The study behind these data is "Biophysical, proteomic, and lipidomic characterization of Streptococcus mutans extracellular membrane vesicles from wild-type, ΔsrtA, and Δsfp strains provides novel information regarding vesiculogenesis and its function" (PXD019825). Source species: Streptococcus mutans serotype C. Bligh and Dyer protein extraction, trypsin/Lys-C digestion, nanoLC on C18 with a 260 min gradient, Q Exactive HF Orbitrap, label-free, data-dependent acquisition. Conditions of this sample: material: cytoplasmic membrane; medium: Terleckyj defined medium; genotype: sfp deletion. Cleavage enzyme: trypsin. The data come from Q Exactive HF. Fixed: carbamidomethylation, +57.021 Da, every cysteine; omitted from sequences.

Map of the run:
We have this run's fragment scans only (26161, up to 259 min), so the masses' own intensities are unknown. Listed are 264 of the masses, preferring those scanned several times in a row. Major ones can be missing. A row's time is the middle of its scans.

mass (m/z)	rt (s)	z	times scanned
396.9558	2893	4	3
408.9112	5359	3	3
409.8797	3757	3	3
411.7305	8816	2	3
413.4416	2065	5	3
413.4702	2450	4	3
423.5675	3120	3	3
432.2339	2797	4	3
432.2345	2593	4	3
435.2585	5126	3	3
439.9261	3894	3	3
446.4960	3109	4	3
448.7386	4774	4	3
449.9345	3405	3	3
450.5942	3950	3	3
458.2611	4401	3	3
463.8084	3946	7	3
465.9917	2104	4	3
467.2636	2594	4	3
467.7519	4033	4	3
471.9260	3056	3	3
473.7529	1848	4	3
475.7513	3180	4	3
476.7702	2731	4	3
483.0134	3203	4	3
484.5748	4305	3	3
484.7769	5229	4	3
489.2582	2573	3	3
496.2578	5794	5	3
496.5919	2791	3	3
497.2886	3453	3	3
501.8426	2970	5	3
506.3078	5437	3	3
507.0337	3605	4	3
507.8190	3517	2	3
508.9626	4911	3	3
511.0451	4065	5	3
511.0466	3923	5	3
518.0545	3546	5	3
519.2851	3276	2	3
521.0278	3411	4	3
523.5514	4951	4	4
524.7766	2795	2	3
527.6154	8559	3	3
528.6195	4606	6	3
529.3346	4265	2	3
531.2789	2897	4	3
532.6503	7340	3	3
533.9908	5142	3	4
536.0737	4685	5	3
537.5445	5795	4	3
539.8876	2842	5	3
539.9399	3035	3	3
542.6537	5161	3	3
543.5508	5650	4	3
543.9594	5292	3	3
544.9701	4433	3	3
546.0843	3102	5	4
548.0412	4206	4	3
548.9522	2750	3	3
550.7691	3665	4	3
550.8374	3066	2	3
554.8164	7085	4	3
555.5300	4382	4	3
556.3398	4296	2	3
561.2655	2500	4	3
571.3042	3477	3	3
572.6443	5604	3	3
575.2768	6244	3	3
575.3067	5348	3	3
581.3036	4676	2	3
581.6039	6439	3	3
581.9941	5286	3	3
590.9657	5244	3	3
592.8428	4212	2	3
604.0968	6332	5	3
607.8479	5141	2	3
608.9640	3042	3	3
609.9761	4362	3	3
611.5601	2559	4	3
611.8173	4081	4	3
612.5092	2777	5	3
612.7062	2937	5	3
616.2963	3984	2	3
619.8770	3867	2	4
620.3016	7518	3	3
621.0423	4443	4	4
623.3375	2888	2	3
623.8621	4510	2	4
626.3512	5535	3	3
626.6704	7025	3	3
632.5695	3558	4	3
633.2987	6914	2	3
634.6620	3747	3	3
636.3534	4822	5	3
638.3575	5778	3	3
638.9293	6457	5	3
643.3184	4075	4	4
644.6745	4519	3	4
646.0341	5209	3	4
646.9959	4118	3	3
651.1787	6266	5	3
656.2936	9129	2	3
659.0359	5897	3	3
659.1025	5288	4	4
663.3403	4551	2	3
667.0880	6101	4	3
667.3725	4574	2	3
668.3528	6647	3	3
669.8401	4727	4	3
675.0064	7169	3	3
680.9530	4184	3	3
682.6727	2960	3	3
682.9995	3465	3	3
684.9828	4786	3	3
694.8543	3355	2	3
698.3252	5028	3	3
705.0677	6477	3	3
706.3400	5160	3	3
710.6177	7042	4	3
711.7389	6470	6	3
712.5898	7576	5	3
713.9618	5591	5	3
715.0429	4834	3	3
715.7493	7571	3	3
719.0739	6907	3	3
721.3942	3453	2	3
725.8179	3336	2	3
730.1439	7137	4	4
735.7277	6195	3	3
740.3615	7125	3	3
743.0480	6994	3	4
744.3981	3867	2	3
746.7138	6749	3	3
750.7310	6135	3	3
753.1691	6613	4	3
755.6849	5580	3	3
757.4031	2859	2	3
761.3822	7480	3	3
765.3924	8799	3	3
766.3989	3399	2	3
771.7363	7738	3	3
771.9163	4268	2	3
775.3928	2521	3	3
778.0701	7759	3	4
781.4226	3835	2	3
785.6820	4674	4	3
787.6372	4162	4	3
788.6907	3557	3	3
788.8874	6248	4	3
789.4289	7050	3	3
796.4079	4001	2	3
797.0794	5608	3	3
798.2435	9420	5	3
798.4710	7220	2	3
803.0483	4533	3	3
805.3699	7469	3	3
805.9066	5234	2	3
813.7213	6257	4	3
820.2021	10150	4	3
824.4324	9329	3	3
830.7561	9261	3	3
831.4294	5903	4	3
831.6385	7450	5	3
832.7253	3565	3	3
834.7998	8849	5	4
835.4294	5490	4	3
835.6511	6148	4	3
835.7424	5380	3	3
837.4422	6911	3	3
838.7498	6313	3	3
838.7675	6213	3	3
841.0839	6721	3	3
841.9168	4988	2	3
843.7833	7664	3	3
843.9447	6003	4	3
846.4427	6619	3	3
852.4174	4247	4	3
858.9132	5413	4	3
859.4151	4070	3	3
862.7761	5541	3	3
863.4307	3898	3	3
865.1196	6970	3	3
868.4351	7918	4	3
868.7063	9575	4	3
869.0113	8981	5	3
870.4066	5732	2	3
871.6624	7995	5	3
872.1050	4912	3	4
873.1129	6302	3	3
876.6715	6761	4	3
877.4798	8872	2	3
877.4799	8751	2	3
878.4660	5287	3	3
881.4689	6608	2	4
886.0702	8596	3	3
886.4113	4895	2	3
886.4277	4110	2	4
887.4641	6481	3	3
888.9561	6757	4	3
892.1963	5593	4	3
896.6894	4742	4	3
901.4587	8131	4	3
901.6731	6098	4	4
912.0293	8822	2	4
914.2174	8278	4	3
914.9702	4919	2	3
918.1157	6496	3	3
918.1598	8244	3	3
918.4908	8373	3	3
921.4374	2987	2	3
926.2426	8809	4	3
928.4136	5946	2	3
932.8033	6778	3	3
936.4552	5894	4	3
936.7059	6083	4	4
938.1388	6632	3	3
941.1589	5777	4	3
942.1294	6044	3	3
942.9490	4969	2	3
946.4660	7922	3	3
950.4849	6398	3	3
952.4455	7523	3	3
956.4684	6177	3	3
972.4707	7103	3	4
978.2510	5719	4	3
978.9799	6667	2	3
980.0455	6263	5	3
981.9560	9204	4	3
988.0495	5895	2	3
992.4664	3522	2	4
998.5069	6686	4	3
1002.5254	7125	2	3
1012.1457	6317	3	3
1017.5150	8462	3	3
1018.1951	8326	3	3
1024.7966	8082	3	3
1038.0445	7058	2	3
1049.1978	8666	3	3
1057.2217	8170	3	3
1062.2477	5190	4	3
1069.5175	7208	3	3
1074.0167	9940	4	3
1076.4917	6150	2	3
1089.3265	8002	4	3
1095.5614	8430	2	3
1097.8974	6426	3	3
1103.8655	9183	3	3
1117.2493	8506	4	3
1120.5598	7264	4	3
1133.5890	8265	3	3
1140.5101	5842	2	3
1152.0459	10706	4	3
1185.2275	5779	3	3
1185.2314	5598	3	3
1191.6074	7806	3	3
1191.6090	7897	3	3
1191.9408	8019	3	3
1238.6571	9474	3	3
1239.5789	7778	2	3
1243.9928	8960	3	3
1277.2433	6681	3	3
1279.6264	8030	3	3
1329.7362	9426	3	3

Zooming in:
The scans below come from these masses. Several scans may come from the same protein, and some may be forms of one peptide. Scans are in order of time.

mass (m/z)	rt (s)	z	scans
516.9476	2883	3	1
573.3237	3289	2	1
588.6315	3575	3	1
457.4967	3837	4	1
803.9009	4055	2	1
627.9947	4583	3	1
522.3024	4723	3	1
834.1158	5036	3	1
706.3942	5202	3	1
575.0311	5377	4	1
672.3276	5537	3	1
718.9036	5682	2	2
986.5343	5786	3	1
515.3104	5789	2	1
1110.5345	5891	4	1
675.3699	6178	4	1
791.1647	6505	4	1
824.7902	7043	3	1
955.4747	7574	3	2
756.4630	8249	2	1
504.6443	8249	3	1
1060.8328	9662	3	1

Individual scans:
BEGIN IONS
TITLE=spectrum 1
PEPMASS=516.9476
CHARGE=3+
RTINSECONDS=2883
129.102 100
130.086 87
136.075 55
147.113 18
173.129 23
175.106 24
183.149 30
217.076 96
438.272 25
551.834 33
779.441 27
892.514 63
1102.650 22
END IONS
Identified fragments: y1-H2O 129.102, y1-NH3 130.086, Imm-Y 136.075, y1 147.113, a2 175.106, y3 438.272, y9 2+ 551.834, y6 779.441, y7 892.514, y9 1102.650
Interpretation: TTDEPILNNLYKK
Reliability: 0.90
Alternatives: none found
Source protein: Methionine import ATP-binding protein MetN (metN, Q93DA2)

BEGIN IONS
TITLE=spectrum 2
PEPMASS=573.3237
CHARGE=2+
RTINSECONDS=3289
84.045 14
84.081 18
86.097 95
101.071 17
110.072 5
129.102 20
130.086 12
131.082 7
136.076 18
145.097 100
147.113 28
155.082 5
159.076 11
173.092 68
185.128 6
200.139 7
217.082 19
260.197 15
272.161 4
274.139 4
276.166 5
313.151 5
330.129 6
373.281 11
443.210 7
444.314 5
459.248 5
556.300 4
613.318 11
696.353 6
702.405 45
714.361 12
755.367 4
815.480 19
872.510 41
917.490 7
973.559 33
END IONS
Identified fragments: Imm-E-H2O 84.045, Imm-K-NH3 84.081, Imm-L/I 86.097, y1-H2O 129.102, y1-NH3 130.086, internal-TG-CO 131.082, a2 145.097, y1 147.113, b2-H2O 155.082, internal-TG 159.076, b2 173.092, internal-AL 185.128, y2 260.197, internal-TGI 272.161, b3 274.139, b4-H2O 313.151, internal-EEA 330.129, y3 373.281, y4 444.314, y6 702.405, y7 815.480, y8 872.510, y9 973.559
Interpretation: TATGIEEALIK
Reliability: 0.99
Alternatives: none found
Source protein: Methionine import ATP-binding protein MetN (metN, Q93DA2)

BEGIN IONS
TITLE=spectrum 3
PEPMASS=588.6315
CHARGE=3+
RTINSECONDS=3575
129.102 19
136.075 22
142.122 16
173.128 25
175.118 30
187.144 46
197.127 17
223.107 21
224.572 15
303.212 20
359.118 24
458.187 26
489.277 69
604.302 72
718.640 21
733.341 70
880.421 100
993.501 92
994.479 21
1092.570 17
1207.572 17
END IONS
Identified fragments: y1 175.118, a2 187.144, b2-H2O 197.127, y2 303.212, internal-DQD 359.118, internal-VDQD 458.187, y4 489.277, y5 604.302, y6 733.341, y7 880.421, y8 993.501, y9 1092.570, y10 1207.572
Interpretation: ITVDQDVIFEN[Deamidated]GEKR
Reliability: 0.99
Alternatives: none found
Source protein: Methionine import ATP-binding protein MetN (metN, Q93DA2)

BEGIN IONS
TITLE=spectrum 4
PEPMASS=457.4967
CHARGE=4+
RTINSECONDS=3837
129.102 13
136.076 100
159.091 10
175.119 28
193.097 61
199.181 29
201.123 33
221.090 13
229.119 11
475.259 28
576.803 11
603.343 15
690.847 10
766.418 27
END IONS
Identified fragments: Imm-Y 136.076, y4 3+ 159.091, y1 175.119, a2 193.097, internal-ID-CO 201.123, b2 221.090, internal-ID 229.119, y4 475.259, y10 2+ 576.803, y5 603.343, y12 2+ 690.847, y6 766.418
Interpretation: GYLIDLDGTIYKGKDR
Reliability: 0.90
Alternatives: none found
Source protein: Phosphatases involved in N-acetyl-glucosamine catabolism (SMU_1415c, Q8DTD6)

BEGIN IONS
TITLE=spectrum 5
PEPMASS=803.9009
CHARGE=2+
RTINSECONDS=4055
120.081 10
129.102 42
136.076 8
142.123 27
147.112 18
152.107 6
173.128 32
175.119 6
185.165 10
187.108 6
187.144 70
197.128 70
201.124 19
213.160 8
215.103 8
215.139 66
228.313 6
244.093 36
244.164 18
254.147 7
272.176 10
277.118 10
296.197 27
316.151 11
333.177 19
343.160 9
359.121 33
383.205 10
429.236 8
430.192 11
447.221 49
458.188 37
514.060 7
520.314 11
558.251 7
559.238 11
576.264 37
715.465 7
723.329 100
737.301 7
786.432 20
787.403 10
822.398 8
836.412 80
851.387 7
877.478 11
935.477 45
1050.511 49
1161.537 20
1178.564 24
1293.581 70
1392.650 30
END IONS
Relative to scan 3, this peptide measures about 157.09 Da lighter. Moved by the same mass: scan 3's y5 to 447.221 (y4 here), y6 to 576.264 (y5 here), y7 to 723.329 (y6 here), y8 to 836.412 (y7 here), y9 to 935.477 (y8 here).
Identified fragments: Imm-F 120.081, y1-H2O 129.102, y1 147.112, internal-TV-CO 173.128, internal-VI-CO 185.165, internal-VD-CO 187.108, a2 187.144, b2-H2O 197.128, internal-TV 201.124, internal-VI 213.160, internal-VD 215.103, b2 215.139, internal-DQ 244.093, internal-FE 277.118, b3-H2O 296.197, y3-NH3 316.151, y3 333.177, internal-VDQ 343.160, internal-DQD 359.121, b4 429.236, y4-NH3 430.192, y4 447.221, internal-VDQD 458.188, y5-H2O 558.251, y5-NH3 559.238, y5 576.264, y6 723.329, y7 836.412, y8 935.477, y9 1050.511, y10-NH3 1161.537, y10 1178.564, y11 1293.581, y12 1392.650
Interpretation: ITVDQDVIFENGEK
Reliability: 0.99
Alternatives: none found
Source protein: Methionine import ATP-binding protein MetN (metN, Q93DA2)

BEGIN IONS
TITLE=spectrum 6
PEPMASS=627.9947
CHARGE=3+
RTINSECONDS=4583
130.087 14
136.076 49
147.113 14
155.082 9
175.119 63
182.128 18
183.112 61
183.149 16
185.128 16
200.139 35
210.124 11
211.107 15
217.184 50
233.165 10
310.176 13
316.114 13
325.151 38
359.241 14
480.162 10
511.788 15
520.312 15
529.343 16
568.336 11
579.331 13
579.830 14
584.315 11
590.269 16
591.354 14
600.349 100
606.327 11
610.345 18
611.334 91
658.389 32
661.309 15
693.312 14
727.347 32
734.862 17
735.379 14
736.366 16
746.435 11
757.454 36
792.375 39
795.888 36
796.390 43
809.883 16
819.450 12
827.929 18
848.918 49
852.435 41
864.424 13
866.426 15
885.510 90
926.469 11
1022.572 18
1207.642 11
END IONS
Identified fragments: y1 175.119, a2 200.139, b2-H2O 210.124, b2-NH3 211.107, b3-NH3 325.151, y3 359.241, y10 2+ 511.788, y5 529.343, y6 658.389, y7 757.454, y15 2+ 827.929, y9 885.510, y10 1022.572, y12 1207.642
Interpretation: QVNFWGQHGAVEAVLAR
Reliability: 0.99
Alternatives: none found
Source protein: Protease (SMU_759, Q8DUX5)

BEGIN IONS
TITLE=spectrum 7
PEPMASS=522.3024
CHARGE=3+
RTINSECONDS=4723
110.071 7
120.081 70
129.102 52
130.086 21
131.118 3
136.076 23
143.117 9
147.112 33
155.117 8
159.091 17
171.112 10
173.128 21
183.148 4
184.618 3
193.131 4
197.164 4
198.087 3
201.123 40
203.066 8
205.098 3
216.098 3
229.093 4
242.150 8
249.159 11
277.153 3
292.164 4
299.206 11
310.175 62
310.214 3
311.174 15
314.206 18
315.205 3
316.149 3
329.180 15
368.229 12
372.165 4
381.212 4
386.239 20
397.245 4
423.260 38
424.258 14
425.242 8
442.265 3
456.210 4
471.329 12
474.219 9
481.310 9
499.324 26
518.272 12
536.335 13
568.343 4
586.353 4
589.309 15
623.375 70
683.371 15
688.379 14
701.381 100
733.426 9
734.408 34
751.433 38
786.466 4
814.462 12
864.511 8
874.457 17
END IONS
Identified fragments: y1-H2O 129.102, y1-NH3 130.086, Imm-Y 136.076, internal-VA-CO 143.117, y1 147.112, internal-VA 171.112, internal-SI-CO 173.128, b4-H2O 2+ 184.618, internal-QS-H2O 198.087, internal-SI 201.123, internal-SD 203.066, internal-QS 216.098, internal-LQ 242.150, internal-LY-CO 249.159, internal-LY 277.153, y2-H2O 292.164, b3 299.206, y2 310.175, internal-SIL 314.206, internal-ISD 316.149, internal-LQS 329.180, b4-H2O 368.229, b4 386.239, y3 423.260, internal-LQSI 442.265, a5 471.329, b5-H2O 481.310, b5 499.324, b6-H2O 568.343, b6 586.353, y5 623.375, b7-H2O 683.371, b7 701.381, y6-H2O 733.426, y6-NH3 734.408, y6 751.433, a8 786.466, b8 814.462, y7 864.511
Interpretation: KVASISDLQSILYK
Reliability: 0.99
Alternatives: none found
Source protein: Serine protease HtrA (htrA, Q8DRQ6)
Probably mixed in: FGINNFWVAHYAK, 3+, precursor 522.93. Ions: b2 205.098, y3 381.212, y4 518.272, y5 589.309, y6 688.379, y7 874.457

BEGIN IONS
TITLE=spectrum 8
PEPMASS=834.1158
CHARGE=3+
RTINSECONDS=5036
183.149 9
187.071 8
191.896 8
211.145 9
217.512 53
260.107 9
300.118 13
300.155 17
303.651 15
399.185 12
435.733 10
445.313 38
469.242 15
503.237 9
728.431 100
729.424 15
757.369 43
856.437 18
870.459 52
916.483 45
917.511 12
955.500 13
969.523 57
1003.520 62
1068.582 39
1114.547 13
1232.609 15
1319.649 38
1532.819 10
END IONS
Identified fragments: a2 183.149, internal-AD 187.071, b2 211.145, internal-PSD 300.118, internal-PSDV 399.185, y4 445.313, internal-PADGK 469.242, y7 728.431, b8 757.369, b9 870.459, y9 916.483, b10 969.523, y10 1003.520, b11 1068.582, y11-NH3 1114.547, y12 1232.609, y13 1319.649
Interpretation: IPSDVTSGIVVLSTQSGMPADGKLK
Reliability: 0.85
Alternatives: none found
Source protein: Serine protease HtrA (htrA, Q8DRQ6)

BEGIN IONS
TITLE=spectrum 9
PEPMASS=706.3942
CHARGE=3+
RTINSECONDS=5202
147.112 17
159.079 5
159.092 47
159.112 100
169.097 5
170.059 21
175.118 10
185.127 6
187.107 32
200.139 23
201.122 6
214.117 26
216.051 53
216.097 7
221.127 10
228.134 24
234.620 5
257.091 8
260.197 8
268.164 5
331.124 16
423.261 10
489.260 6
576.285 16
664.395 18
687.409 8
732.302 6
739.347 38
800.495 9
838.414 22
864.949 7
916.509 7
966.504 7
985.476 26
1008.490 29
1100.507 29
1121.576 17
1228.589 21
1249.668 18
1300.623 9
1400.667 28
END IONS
Identified fragments: y1 147.112, a2 159.112, b2-H2O 169.097, b2 187.107, y2 260.197, b3-H2O 268.164, y3 423.261, y6 664.395, y16 2+ 916.509, y9 1008.490, y10 1121.576, y11 1249.668
Interpretation: SVVNINLQKIDNDAGIYLK
Reliability: 0.99
Alternatives: none found
Source protein: YpmS family protein (IGS65_005025, A0AAX1K0F2)
Probably mixed in: WSDGSAITAKDFVYSWQR, 3+, precursor 706.34. Ions: y1 175.118, y4 576.285, y5 739.347, y6 838.414, y8 1100.507

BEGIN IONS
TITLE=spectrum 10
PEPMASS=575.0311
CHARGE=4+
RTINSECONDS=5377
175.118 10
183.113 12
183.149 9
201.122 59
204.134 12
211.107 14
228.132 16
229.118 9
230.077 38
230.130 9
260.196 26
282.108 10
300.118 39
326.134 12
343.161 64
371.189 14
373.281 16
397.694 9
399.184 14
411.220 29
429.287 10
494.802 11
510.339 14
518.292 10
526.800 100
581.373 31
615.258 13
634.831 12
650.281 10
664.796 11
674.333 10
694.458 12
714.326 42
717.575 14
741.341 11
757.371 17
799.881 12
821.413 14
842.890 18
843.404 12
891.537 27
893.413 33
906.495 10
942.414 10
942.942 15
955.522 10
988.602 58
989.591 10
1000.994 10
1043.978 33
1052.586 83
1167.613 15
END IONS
Identified fragments: a2 183.149, y2 204.134, y12 2+ 615.258, y13 2+ 664.796, y14 2+ 714.326, b8 757.371, y17 2+ 842.890, y18 2+ 893.413, y19 2+ 942.942, y21 2+ 1043.978
Interpretation: IPSDVTSGIVVLSTQSGMPADGK, carrying a calcium ion in place of two protons (+37.947 Da) at an undetermined site
Reliability: 0.40
Alternatives: none found
Source protein: Serine protease HtrA (htrA, Q8DRQ6), if the peptide is right

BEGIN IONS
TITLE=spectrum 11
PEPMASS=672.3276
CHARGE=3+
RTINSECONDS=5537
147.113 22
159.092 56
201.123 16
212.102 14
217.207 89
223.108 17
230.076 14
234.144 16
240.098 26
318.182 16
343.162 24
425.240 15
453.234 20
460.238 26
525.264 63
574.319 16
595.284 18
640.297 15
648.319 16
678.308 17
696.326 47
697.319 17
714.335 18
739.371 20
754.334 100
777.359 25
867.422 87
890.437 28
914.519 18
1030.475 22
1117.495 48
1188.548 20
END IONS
Identified fragments: y1 147.113, internal-ND 230.076, y2 234.144, b2-H2O 240.098, internal-LND 343.162, y4 525.264, b5-H2O 595.284, y5 640.297, b6-H2O 696.326, b6-NH3 697.319, b6 714.335, y6 754.334, y7 867.422, y8 1030.475, y9 1117.495, y10 1188.548
Interpretation: EQLNQTLASYLNDYQSK
Reliability: 0.99
Alternatives: none found
Source protein: YpmS family protein (IGS65_005025, A0AAX1K0F2)

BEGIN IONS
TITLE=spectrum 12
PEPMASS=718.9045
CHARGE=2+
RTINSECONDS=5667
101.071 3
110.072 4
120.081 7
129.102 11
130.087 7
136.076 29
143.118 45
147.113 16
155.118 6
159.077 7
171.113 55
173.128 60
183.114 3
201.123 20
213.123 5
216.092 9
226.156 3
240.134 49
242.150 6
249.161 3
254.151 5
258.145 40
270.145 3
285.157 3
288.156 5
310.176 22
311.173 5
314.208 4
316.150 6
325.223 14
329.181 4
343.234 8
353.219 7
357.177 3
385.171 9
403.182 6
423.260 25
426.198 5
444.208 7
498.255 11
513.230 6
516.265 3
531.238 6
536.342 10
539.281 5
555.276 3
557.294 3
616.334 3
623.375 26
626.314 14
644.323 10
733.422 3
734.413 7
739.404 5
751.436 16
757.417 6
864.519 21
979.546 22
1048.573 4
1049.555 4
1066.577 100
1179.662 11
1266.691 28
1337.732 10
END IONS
Against scan 7, the neutral mass is about 128.09 Da lighter. Recurring here: scan 7's y1, y2, y3, y5, y6 and y7. Moved by the same mass: that scan's b3 to 171.113 (b2 here), b4 to 258.145 (b3 here).
Identified fragments: Imm-Q 101.071, y1-H2O 129.102, y1-NH3 130.087, Imm-Y 136.076, a2 143.118, y1 147.113, internal-AS 159.077, b2 171.113, internal-SI-CO 173.128, internal-SI-H2O 183.114, internal-SI 201.123, b3-H2O 240.134, internal-LQ 242.150, b3 258.145, internal-SIS-H2O 270.145, internal-SIS 288.156, y2 310.176, internal-LQS-H2O 311.173, internal-SIL 314.208, internal-ISD 316.150, internal-LQS 329.181, b4-H2O 353.219, internal-DLQ 357.177, internal-SISD 403.182, y3 423.260, internal-SDLQ 444.208, y4 536.342, b6-H2O 555.276, y5 623.375, y6-H2O 733.422, y6-NH3 734.413, y6 751.436, y7 864.519, y8 979.546, y9-H2O 1048.573, y9-NH3 1049.555, y9 1066.577, y10 1179.662, y11 1266.691, y12 1337.732
Interpretation: VASISDLQSILYK
Reliability: 0.99
Alternatives: none found
Source protein: Serine protease HtrA (htrA, Q8DRQ6)

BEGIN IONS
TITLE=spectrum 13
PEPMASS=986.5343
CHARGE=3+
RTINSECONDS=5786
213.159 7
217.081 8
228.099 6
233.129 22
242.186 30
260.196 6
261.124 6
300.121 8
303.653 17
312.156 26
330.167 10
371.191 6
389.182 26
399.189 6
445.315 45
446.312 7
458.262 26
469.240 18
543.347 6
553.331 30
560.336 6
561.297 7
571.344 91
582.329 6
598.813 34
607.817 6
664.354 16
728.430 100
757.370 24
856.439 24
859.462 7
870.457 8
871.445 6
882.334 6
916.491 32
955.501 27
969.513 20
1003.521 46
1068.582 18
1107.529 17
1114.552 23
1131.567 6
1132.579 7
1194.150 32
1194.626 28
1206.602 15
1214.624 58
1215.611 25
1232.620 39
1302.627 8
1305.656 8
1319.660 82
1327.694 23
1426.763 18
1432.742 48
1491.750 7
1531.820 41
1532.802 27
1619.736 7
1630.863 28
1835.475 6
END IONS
Relative to scan 8, this peptide measures about 457.26 Da heavier. Shared peaks include scan 8's y4, y7, y9, y10, y12 and y13. Shifted by that mass: that scan's b8 to 1214.624 (b12 here), b9 to 1327.694 (b13 here), b10 to 1426.763 (b14 here).
Identified fragments: internal-IV 213.159, b2 217.081, y2-H2O 242.186, y2 260.196, b3-H2O 312.156, b3 330.167, internal-PSDV 399.189, y4 445.315, b4 458.262, internal-PADGK 469.240, a5 543.347, b5-H2O 553.331, y5 560.336, b5 571.344, b12-H2O 2+ 598.813, b12 2+ 607.817, b13 2+ 664.354, y7 728.430, y8 859.462, b8 870.457, y9 916.491, b9 969.513, y10 1003.521, y11-NH3 1114.552, y11 1131.567, y11 isotope 1132.579, y24 2+ 1194.150, b12 1214.624, y12-NH3 1215.611, y12 1232.620, y13-NH3 1302.627, y13 1319.660, b13 1327.694, b14 1426.763, y14 1432.742, y15 1531.820, y16 1630.863
Interpretation: DTLKIPSDVTSGIVVLSTQSGMPADGKLK
Reliability: 0.99
Alternatives: none found
Source protein: Serine protease HtrA (htrA, Q8DRQ6)

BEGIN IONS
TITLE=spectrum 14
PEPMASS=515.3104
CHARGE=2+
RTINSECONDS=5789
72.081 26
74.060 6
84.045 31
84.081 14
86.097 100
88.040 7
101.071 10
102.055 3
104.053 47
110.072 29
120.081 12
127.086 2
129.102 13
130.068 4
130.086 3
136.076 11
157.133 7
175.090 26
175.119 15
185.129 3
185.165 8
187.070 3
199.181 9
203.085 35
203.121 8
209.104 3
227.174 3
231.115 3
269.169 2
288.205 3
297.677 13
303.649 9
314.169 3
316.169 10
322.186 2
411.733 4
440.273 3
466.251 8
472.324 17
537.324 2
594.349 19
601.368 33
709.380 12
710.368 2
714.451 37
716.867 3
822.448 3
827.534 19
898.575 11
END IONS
Identified fragments: Imm-E-H2O 84.045, Imm-L/I 86.097, Imm-E 102.055, Imm-M 104.053, internal-AI-CO 157.133, a2 175.090, y1 175.119, internal-AI 185.129, internal-IL-CO 199.181, b2 203.085, internal-IL 227.174, y2 288.205, internal-LEA 314.169, b3 316.169, y4 472.324, y5 601.368, y6 714.451, y7 827.534, y8 898.575
Interpretation: MAILEAILR
Reliability: 0.99
Alternatives: none found
Source protein: Aspartate carbamoyltransferase catalytic subunit (pyrB, Q8DUP5)

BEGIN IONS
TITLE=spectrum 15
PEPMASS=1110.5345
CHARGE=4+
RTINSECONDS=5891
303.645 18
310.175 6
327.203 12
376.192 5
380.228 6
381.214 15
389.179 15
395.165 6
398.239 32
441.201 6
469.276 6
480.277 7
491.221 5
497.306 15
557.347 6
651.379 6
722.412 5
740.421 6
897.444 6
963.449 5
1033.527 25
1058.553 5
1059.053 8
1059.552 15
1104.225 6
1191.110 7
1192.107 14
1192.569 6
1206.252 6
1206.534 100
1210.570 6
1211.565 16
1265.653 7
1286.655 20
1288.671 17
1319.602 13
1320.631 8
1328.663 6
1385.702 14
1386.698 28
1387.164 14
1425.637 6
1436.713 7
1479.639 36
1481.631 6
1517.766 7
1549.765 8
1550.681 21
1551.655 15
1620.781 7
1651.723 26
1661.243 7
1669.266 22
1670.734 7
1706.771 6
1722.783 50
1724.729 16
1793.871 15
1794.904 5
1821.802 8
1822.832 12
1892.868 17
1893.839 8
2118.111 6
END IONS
Identified fragments: none made
Interpretation: unknown

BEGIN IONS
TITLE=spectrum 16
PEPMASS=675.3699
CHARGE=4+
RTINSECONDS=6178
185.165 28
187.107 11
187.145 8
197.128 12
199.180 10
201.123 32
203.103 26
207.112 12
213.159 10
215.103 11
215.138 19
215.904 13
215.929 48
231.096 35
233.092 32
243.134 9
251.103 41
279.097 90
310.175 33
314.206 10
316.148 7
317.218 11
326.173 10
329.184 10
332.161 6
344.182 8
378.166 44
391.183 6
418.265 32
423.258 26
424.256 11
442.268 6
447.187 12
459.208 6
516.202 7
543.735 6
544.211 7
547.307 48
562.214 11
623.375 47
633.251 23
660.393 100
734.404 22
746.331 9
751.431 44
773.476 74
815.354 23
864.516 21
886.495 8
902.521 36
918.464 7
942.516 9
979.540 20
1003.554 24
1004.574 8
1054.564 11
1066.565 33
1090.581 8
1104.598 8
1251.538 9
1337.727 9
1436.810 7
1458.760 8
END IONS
Against scan 7, the neutral mass is about 1133.57 Da heavier. The peaks in common include that scan's y2, y3, y5, y6 and y7.
Identified fragments: a2 251.103, b2 279.097, y2 310.175, internal-VIT 314.206, internal-ISD 316.148, internal-ITE 344.182, b3 378.166, y3 423.258, internal-LQSI 442.268, internal-TEID 459.208, y5 623.375, y6-NH3 734.404, y6 751.431, y7 864.516, y8 979.540, y9 1066.565, y20 2+ 1104.598, y12 1337.727, y13 1436.810
Interpretation: YDVITEIDGKKVASISDLQSILYK
Reliability: 0.99
Alternatives: none found
Source protein: Serine protease HtrA (htrA, Q8DRQ6)
Probably mixed in: APSFDDLSTSTEILETGIK, 3+, precursor 675.34. Ions: y3 317.218, y4 418.265, y5 547.307, b6 633.251, y6 660.393, b7 746.331, y7 773.476, y8 902.521, b12 1251.538

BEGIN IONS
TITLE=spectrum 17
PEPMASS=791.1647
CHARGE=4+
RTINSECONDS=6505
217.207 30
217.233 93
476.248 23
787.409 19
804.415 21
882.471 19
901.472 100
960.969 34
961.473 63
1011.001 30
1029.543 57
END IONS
Identified fragments: y5 476.248, b7 787.409, y8 804.415, y9 901.472, y18 2+ 960.969, y18 2+ isotope 961.473, b9 1029.543
Interpretation: ESKVTELLELVGLTDRAENYPSQLSGGQK
Reliability: 0.60
Alternatives: none found
Source protein: Methionine import ATP-binding protein MetN (metN, Q93DA2), if the peptide is right

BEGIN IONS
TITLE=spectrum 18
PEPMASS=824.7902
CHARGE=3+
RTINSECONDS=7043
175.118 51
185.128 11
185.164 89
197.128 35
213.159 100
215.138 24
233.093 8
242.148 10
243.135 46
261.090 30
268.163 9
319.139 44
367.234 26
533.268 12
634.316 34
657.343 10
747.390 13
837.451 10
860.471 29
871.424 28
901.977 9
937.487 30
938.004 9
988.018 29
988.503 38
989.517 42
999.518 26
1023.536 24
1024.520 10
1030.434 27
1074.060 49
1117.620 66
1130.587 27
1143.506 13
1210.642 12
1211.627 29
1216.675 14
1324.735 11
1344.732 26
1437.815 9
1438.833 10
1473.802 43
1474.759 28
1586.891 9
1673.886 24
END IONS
Identified fragments: y1 175.118, a2 185.164, internal-IT-H2O 197.128, b2 213.159, internal-IT 215.138, internal-IE 243.135, y5 533.268, y6 634.316, y7 747.390, y15 2+ 837.451, y8 860.471, y16 2+ 901.977, y17 2+ 937.487, y18 2+ 988.018, y9 989.517, y19 2+ 1023.536, y20 2+ 1074.060, y10 1117.620, y21 2+ 1130.587, y11 1216.675, y12 1344.732, y13 1473.802, y14 1586.891, y15 1673.886
Interpretation: IVITATAESIEQVKELLTSGVDR
Reliability: 0.99
Alternatives: none found
Source protein: Protease (SMU_759, Q8DUX5)

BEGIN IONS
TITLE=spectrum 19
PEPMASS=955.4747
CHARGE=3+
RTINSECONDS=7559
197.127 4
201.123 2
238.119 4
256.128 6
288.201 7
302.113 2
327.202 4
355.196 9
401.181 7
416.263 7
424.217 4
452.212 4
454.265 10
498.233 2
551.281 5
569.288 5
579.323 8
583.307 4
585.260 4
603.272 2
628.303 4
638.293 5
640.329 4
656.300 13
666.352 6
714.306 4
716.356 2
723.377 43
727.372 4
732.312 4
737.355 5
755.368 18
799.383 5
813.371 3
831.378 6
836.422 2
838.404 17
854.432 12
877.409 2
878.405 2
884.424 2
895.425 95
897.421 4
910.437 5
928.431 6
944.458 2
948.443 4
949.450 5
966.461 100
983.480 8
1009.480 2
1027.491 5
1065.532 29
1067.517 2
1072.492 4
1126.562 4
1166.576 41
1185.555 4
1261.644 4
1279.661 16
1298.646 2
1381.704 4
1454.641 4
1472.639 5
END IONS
Identified fragments: none made
Interpretation: no reliable match

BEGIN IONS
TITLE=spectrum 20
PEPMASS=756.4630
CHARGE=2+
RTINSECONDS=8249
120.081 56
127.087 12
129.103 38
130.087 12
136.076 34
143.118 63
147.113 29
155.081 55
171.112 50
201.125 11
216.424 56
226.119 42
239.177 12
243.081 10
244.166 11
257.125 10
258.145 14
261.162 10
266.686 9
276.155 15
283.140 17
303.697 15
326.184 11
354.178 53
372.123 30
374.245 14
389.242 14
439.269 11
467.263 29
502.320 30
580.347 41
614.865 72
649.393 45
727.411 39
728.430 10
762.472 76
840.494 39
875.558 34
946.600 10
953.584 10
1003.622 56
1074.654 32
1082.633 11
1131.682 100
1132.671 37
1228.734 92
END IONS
Identified fragments: Imm-F 120.081, internal-PG-CO 127.087, y1-H2O 129.103, y1-NH3 130.087, a2 143.118, y1 147.113, internal-PG 155.081, b2 171.112, internal-PGA 226.119, internal-GAGA 257.125, y2-H2O 258.145, internal-LF 261.162, y2 276.155, internal-PGAG 283.140, internal-PGAGA 354.178, internal-ILF 374.245, y3 389.242, internal-PGAGAI 467.263, y4 502.320, y12 2+ 614.865, y5 649.393, y6 762.472, y7 875.558, y8 946.600, y9 1003.622, y10 1074.654, y11 1131.682, y12 1228.734
Interpretation: GLLPGAGAILFLLEK
Reliability: 0.99
Alternatives: none found
Source protein: Phosphatases involved in N-acetyl-glucosamine catabolism (SMU_1415c, Q8DTD6)

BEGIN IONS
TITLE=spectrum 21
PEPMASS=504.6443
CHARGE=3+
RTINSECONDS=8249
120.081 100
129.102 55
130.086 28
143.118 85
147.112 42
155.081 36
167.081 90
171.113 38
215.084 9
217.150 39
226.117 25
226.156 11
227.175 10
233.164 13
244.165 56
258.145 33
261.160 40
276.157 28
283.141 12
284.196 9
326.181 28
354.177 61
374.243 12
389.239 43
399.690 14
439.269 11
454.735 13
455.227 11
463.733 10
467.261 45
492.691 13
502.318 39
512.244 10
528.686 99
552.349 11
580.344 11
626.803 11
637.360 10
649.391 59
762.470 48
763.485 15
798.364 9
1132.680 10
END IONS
The same neutral mass as scan 20, at another charge and at about the same time. The peaks in common include scan 20's b2, y1, y2, y3, y4, y5 and y6.
Identified fragments: Imm-F 120.081, y1-H2O 129.102, y1-NH3 130.086, a2 143.118, y1 147.112, internal-PG 155.081, b2 171.113, internal-PGA 226.117, internal-LL 227.175, internal-LF-CO 233.164, y2-H2O 258.145, internal-LF 261.160, y2 276.157, internal-PGAG 283.141, b3 284.196, internal-PGAGA 354.177, internal-ILF 374.243, y3 389.239, internal-PGAGAI 467.261, y4 502.318, b8 637.360, y5 649.391, y6 762.470
Interpretation: GLLPGAGAILFLLEK
Reliability: 0.99
Alternatives: none found
Source protein: Phosphatases involved in N-acetyl-glucosamine catabolism (SMU_1415c, Q8DTD6)

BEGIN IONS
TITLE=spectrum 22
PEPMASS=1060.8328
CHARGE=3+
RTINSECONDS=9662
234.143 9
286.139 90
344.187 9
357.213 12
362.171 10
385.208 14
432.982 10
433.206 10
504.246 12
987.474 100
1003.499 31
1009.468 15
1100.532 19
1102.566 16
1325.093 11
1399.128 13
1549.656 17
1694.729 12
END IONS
Identified fragments: none made
Interpretation: unidentified

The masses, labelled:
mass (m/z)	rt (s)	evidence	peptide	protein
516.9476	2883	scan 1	TTDEPILNNLYKK	metN
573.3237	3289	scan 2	TATGIEEALIK	metN
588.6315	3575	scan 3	ITVDQDVIFEN[Deamidated]GEKR	metN
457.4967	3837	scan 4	GYLIDLDGTIYKGKDR	Phosphatases involved in N-acetyl-glucosamine catabolism (Q8DTD6)
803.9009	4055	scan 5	ITVDQDVIFENGEK	metN
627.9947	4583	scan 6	QVNFWGQHGAVEAVLAR	Protease (Q8DUX5)
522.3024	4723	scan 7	KVASISDLQSILYK	htrA
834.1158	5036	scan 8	IPSDVTSGIVVLSTQSGMPADGKLK	htrA
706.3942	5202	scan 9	SVVNINLQKIDNDAGIYLK	YpmS family protein (A0AAX1K0F2)
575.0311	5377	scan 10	IPSDVTSGIVVLSTQSGMPADGK with a calcium ion in place of two protons (+37.947 Da) (unlocalised) (only a guess)	htrA, if the peptide is right
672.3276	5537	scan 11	EQLNQTLASYLNDYQSK	YpmS family protein (A0AAX1K0F2)
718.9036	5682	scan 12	VASISDLQSILYK	htrA
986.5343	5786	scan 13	DTLKIPSDVTSGIVVLSTQSGMPADGKLK	htrA
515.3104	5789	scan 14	MAILEAILR	pyrB
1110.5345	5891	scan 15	unassigned	-
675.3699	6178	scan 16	YDVITEIDGKKVASISDLQSILYK	htrA
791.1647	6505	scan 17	ESKVTELLELVGLTDRAENYPSQLSGGQK (uncertain)	metN, if the peptide is right
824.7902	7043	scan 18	IVITATAESIEQVKELLTSGVDR	Protease (Q8DUX5)
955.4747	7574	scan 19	unassigned	-
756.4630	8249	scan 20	GLLPGAGAILFLLEK	Phosphatases involved in N-acetyl-glucosamine catabolism (Q8DTD6)
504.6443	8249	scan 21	GLLPGAGAILFLLEK	Phosphatases involved in N-acetyl-glucosamine catabolism (Q8DTD6)
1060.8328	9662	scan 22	unassigned	-

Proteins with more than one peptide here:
- Scans 1, 2, 3 and 5: 4 peptides of Methionine import ATP-binding protein MetN (metN, Q93DA2). These scans cover residues 66-80, 252-262 and 287-299 of its 354 residues. Scan 17 may belong here too.
- Scans 4, 20 and 21: 2 peptides of Phosphatases involved in N-acetyl-glucosamine catabolism (SMU_1415c, Q8DTD6). These scans cover residues 5-20 and 156-170 of its 257 residues.
- Scans 6 and 18: 2 peptides of Protease (SMU_759, Q8DUX5). These scans cover residues 4-26 and 125-141 of its 308 residues.
- Scans 7, 8, 12, 13 and 16: 5 peptides of Serine protease HtrA (htrA, Q8DRQ6). These scans cover residues 316-344 and 346-369 of its 402 residues. Scan 10 may belong here too.
- Scans 9 and 11: 2 peptides of YpmS family protein (IGS65_005025, A0AAX1K0F2). These scans cover residues 63-79 and 161-179 of its 199 residues.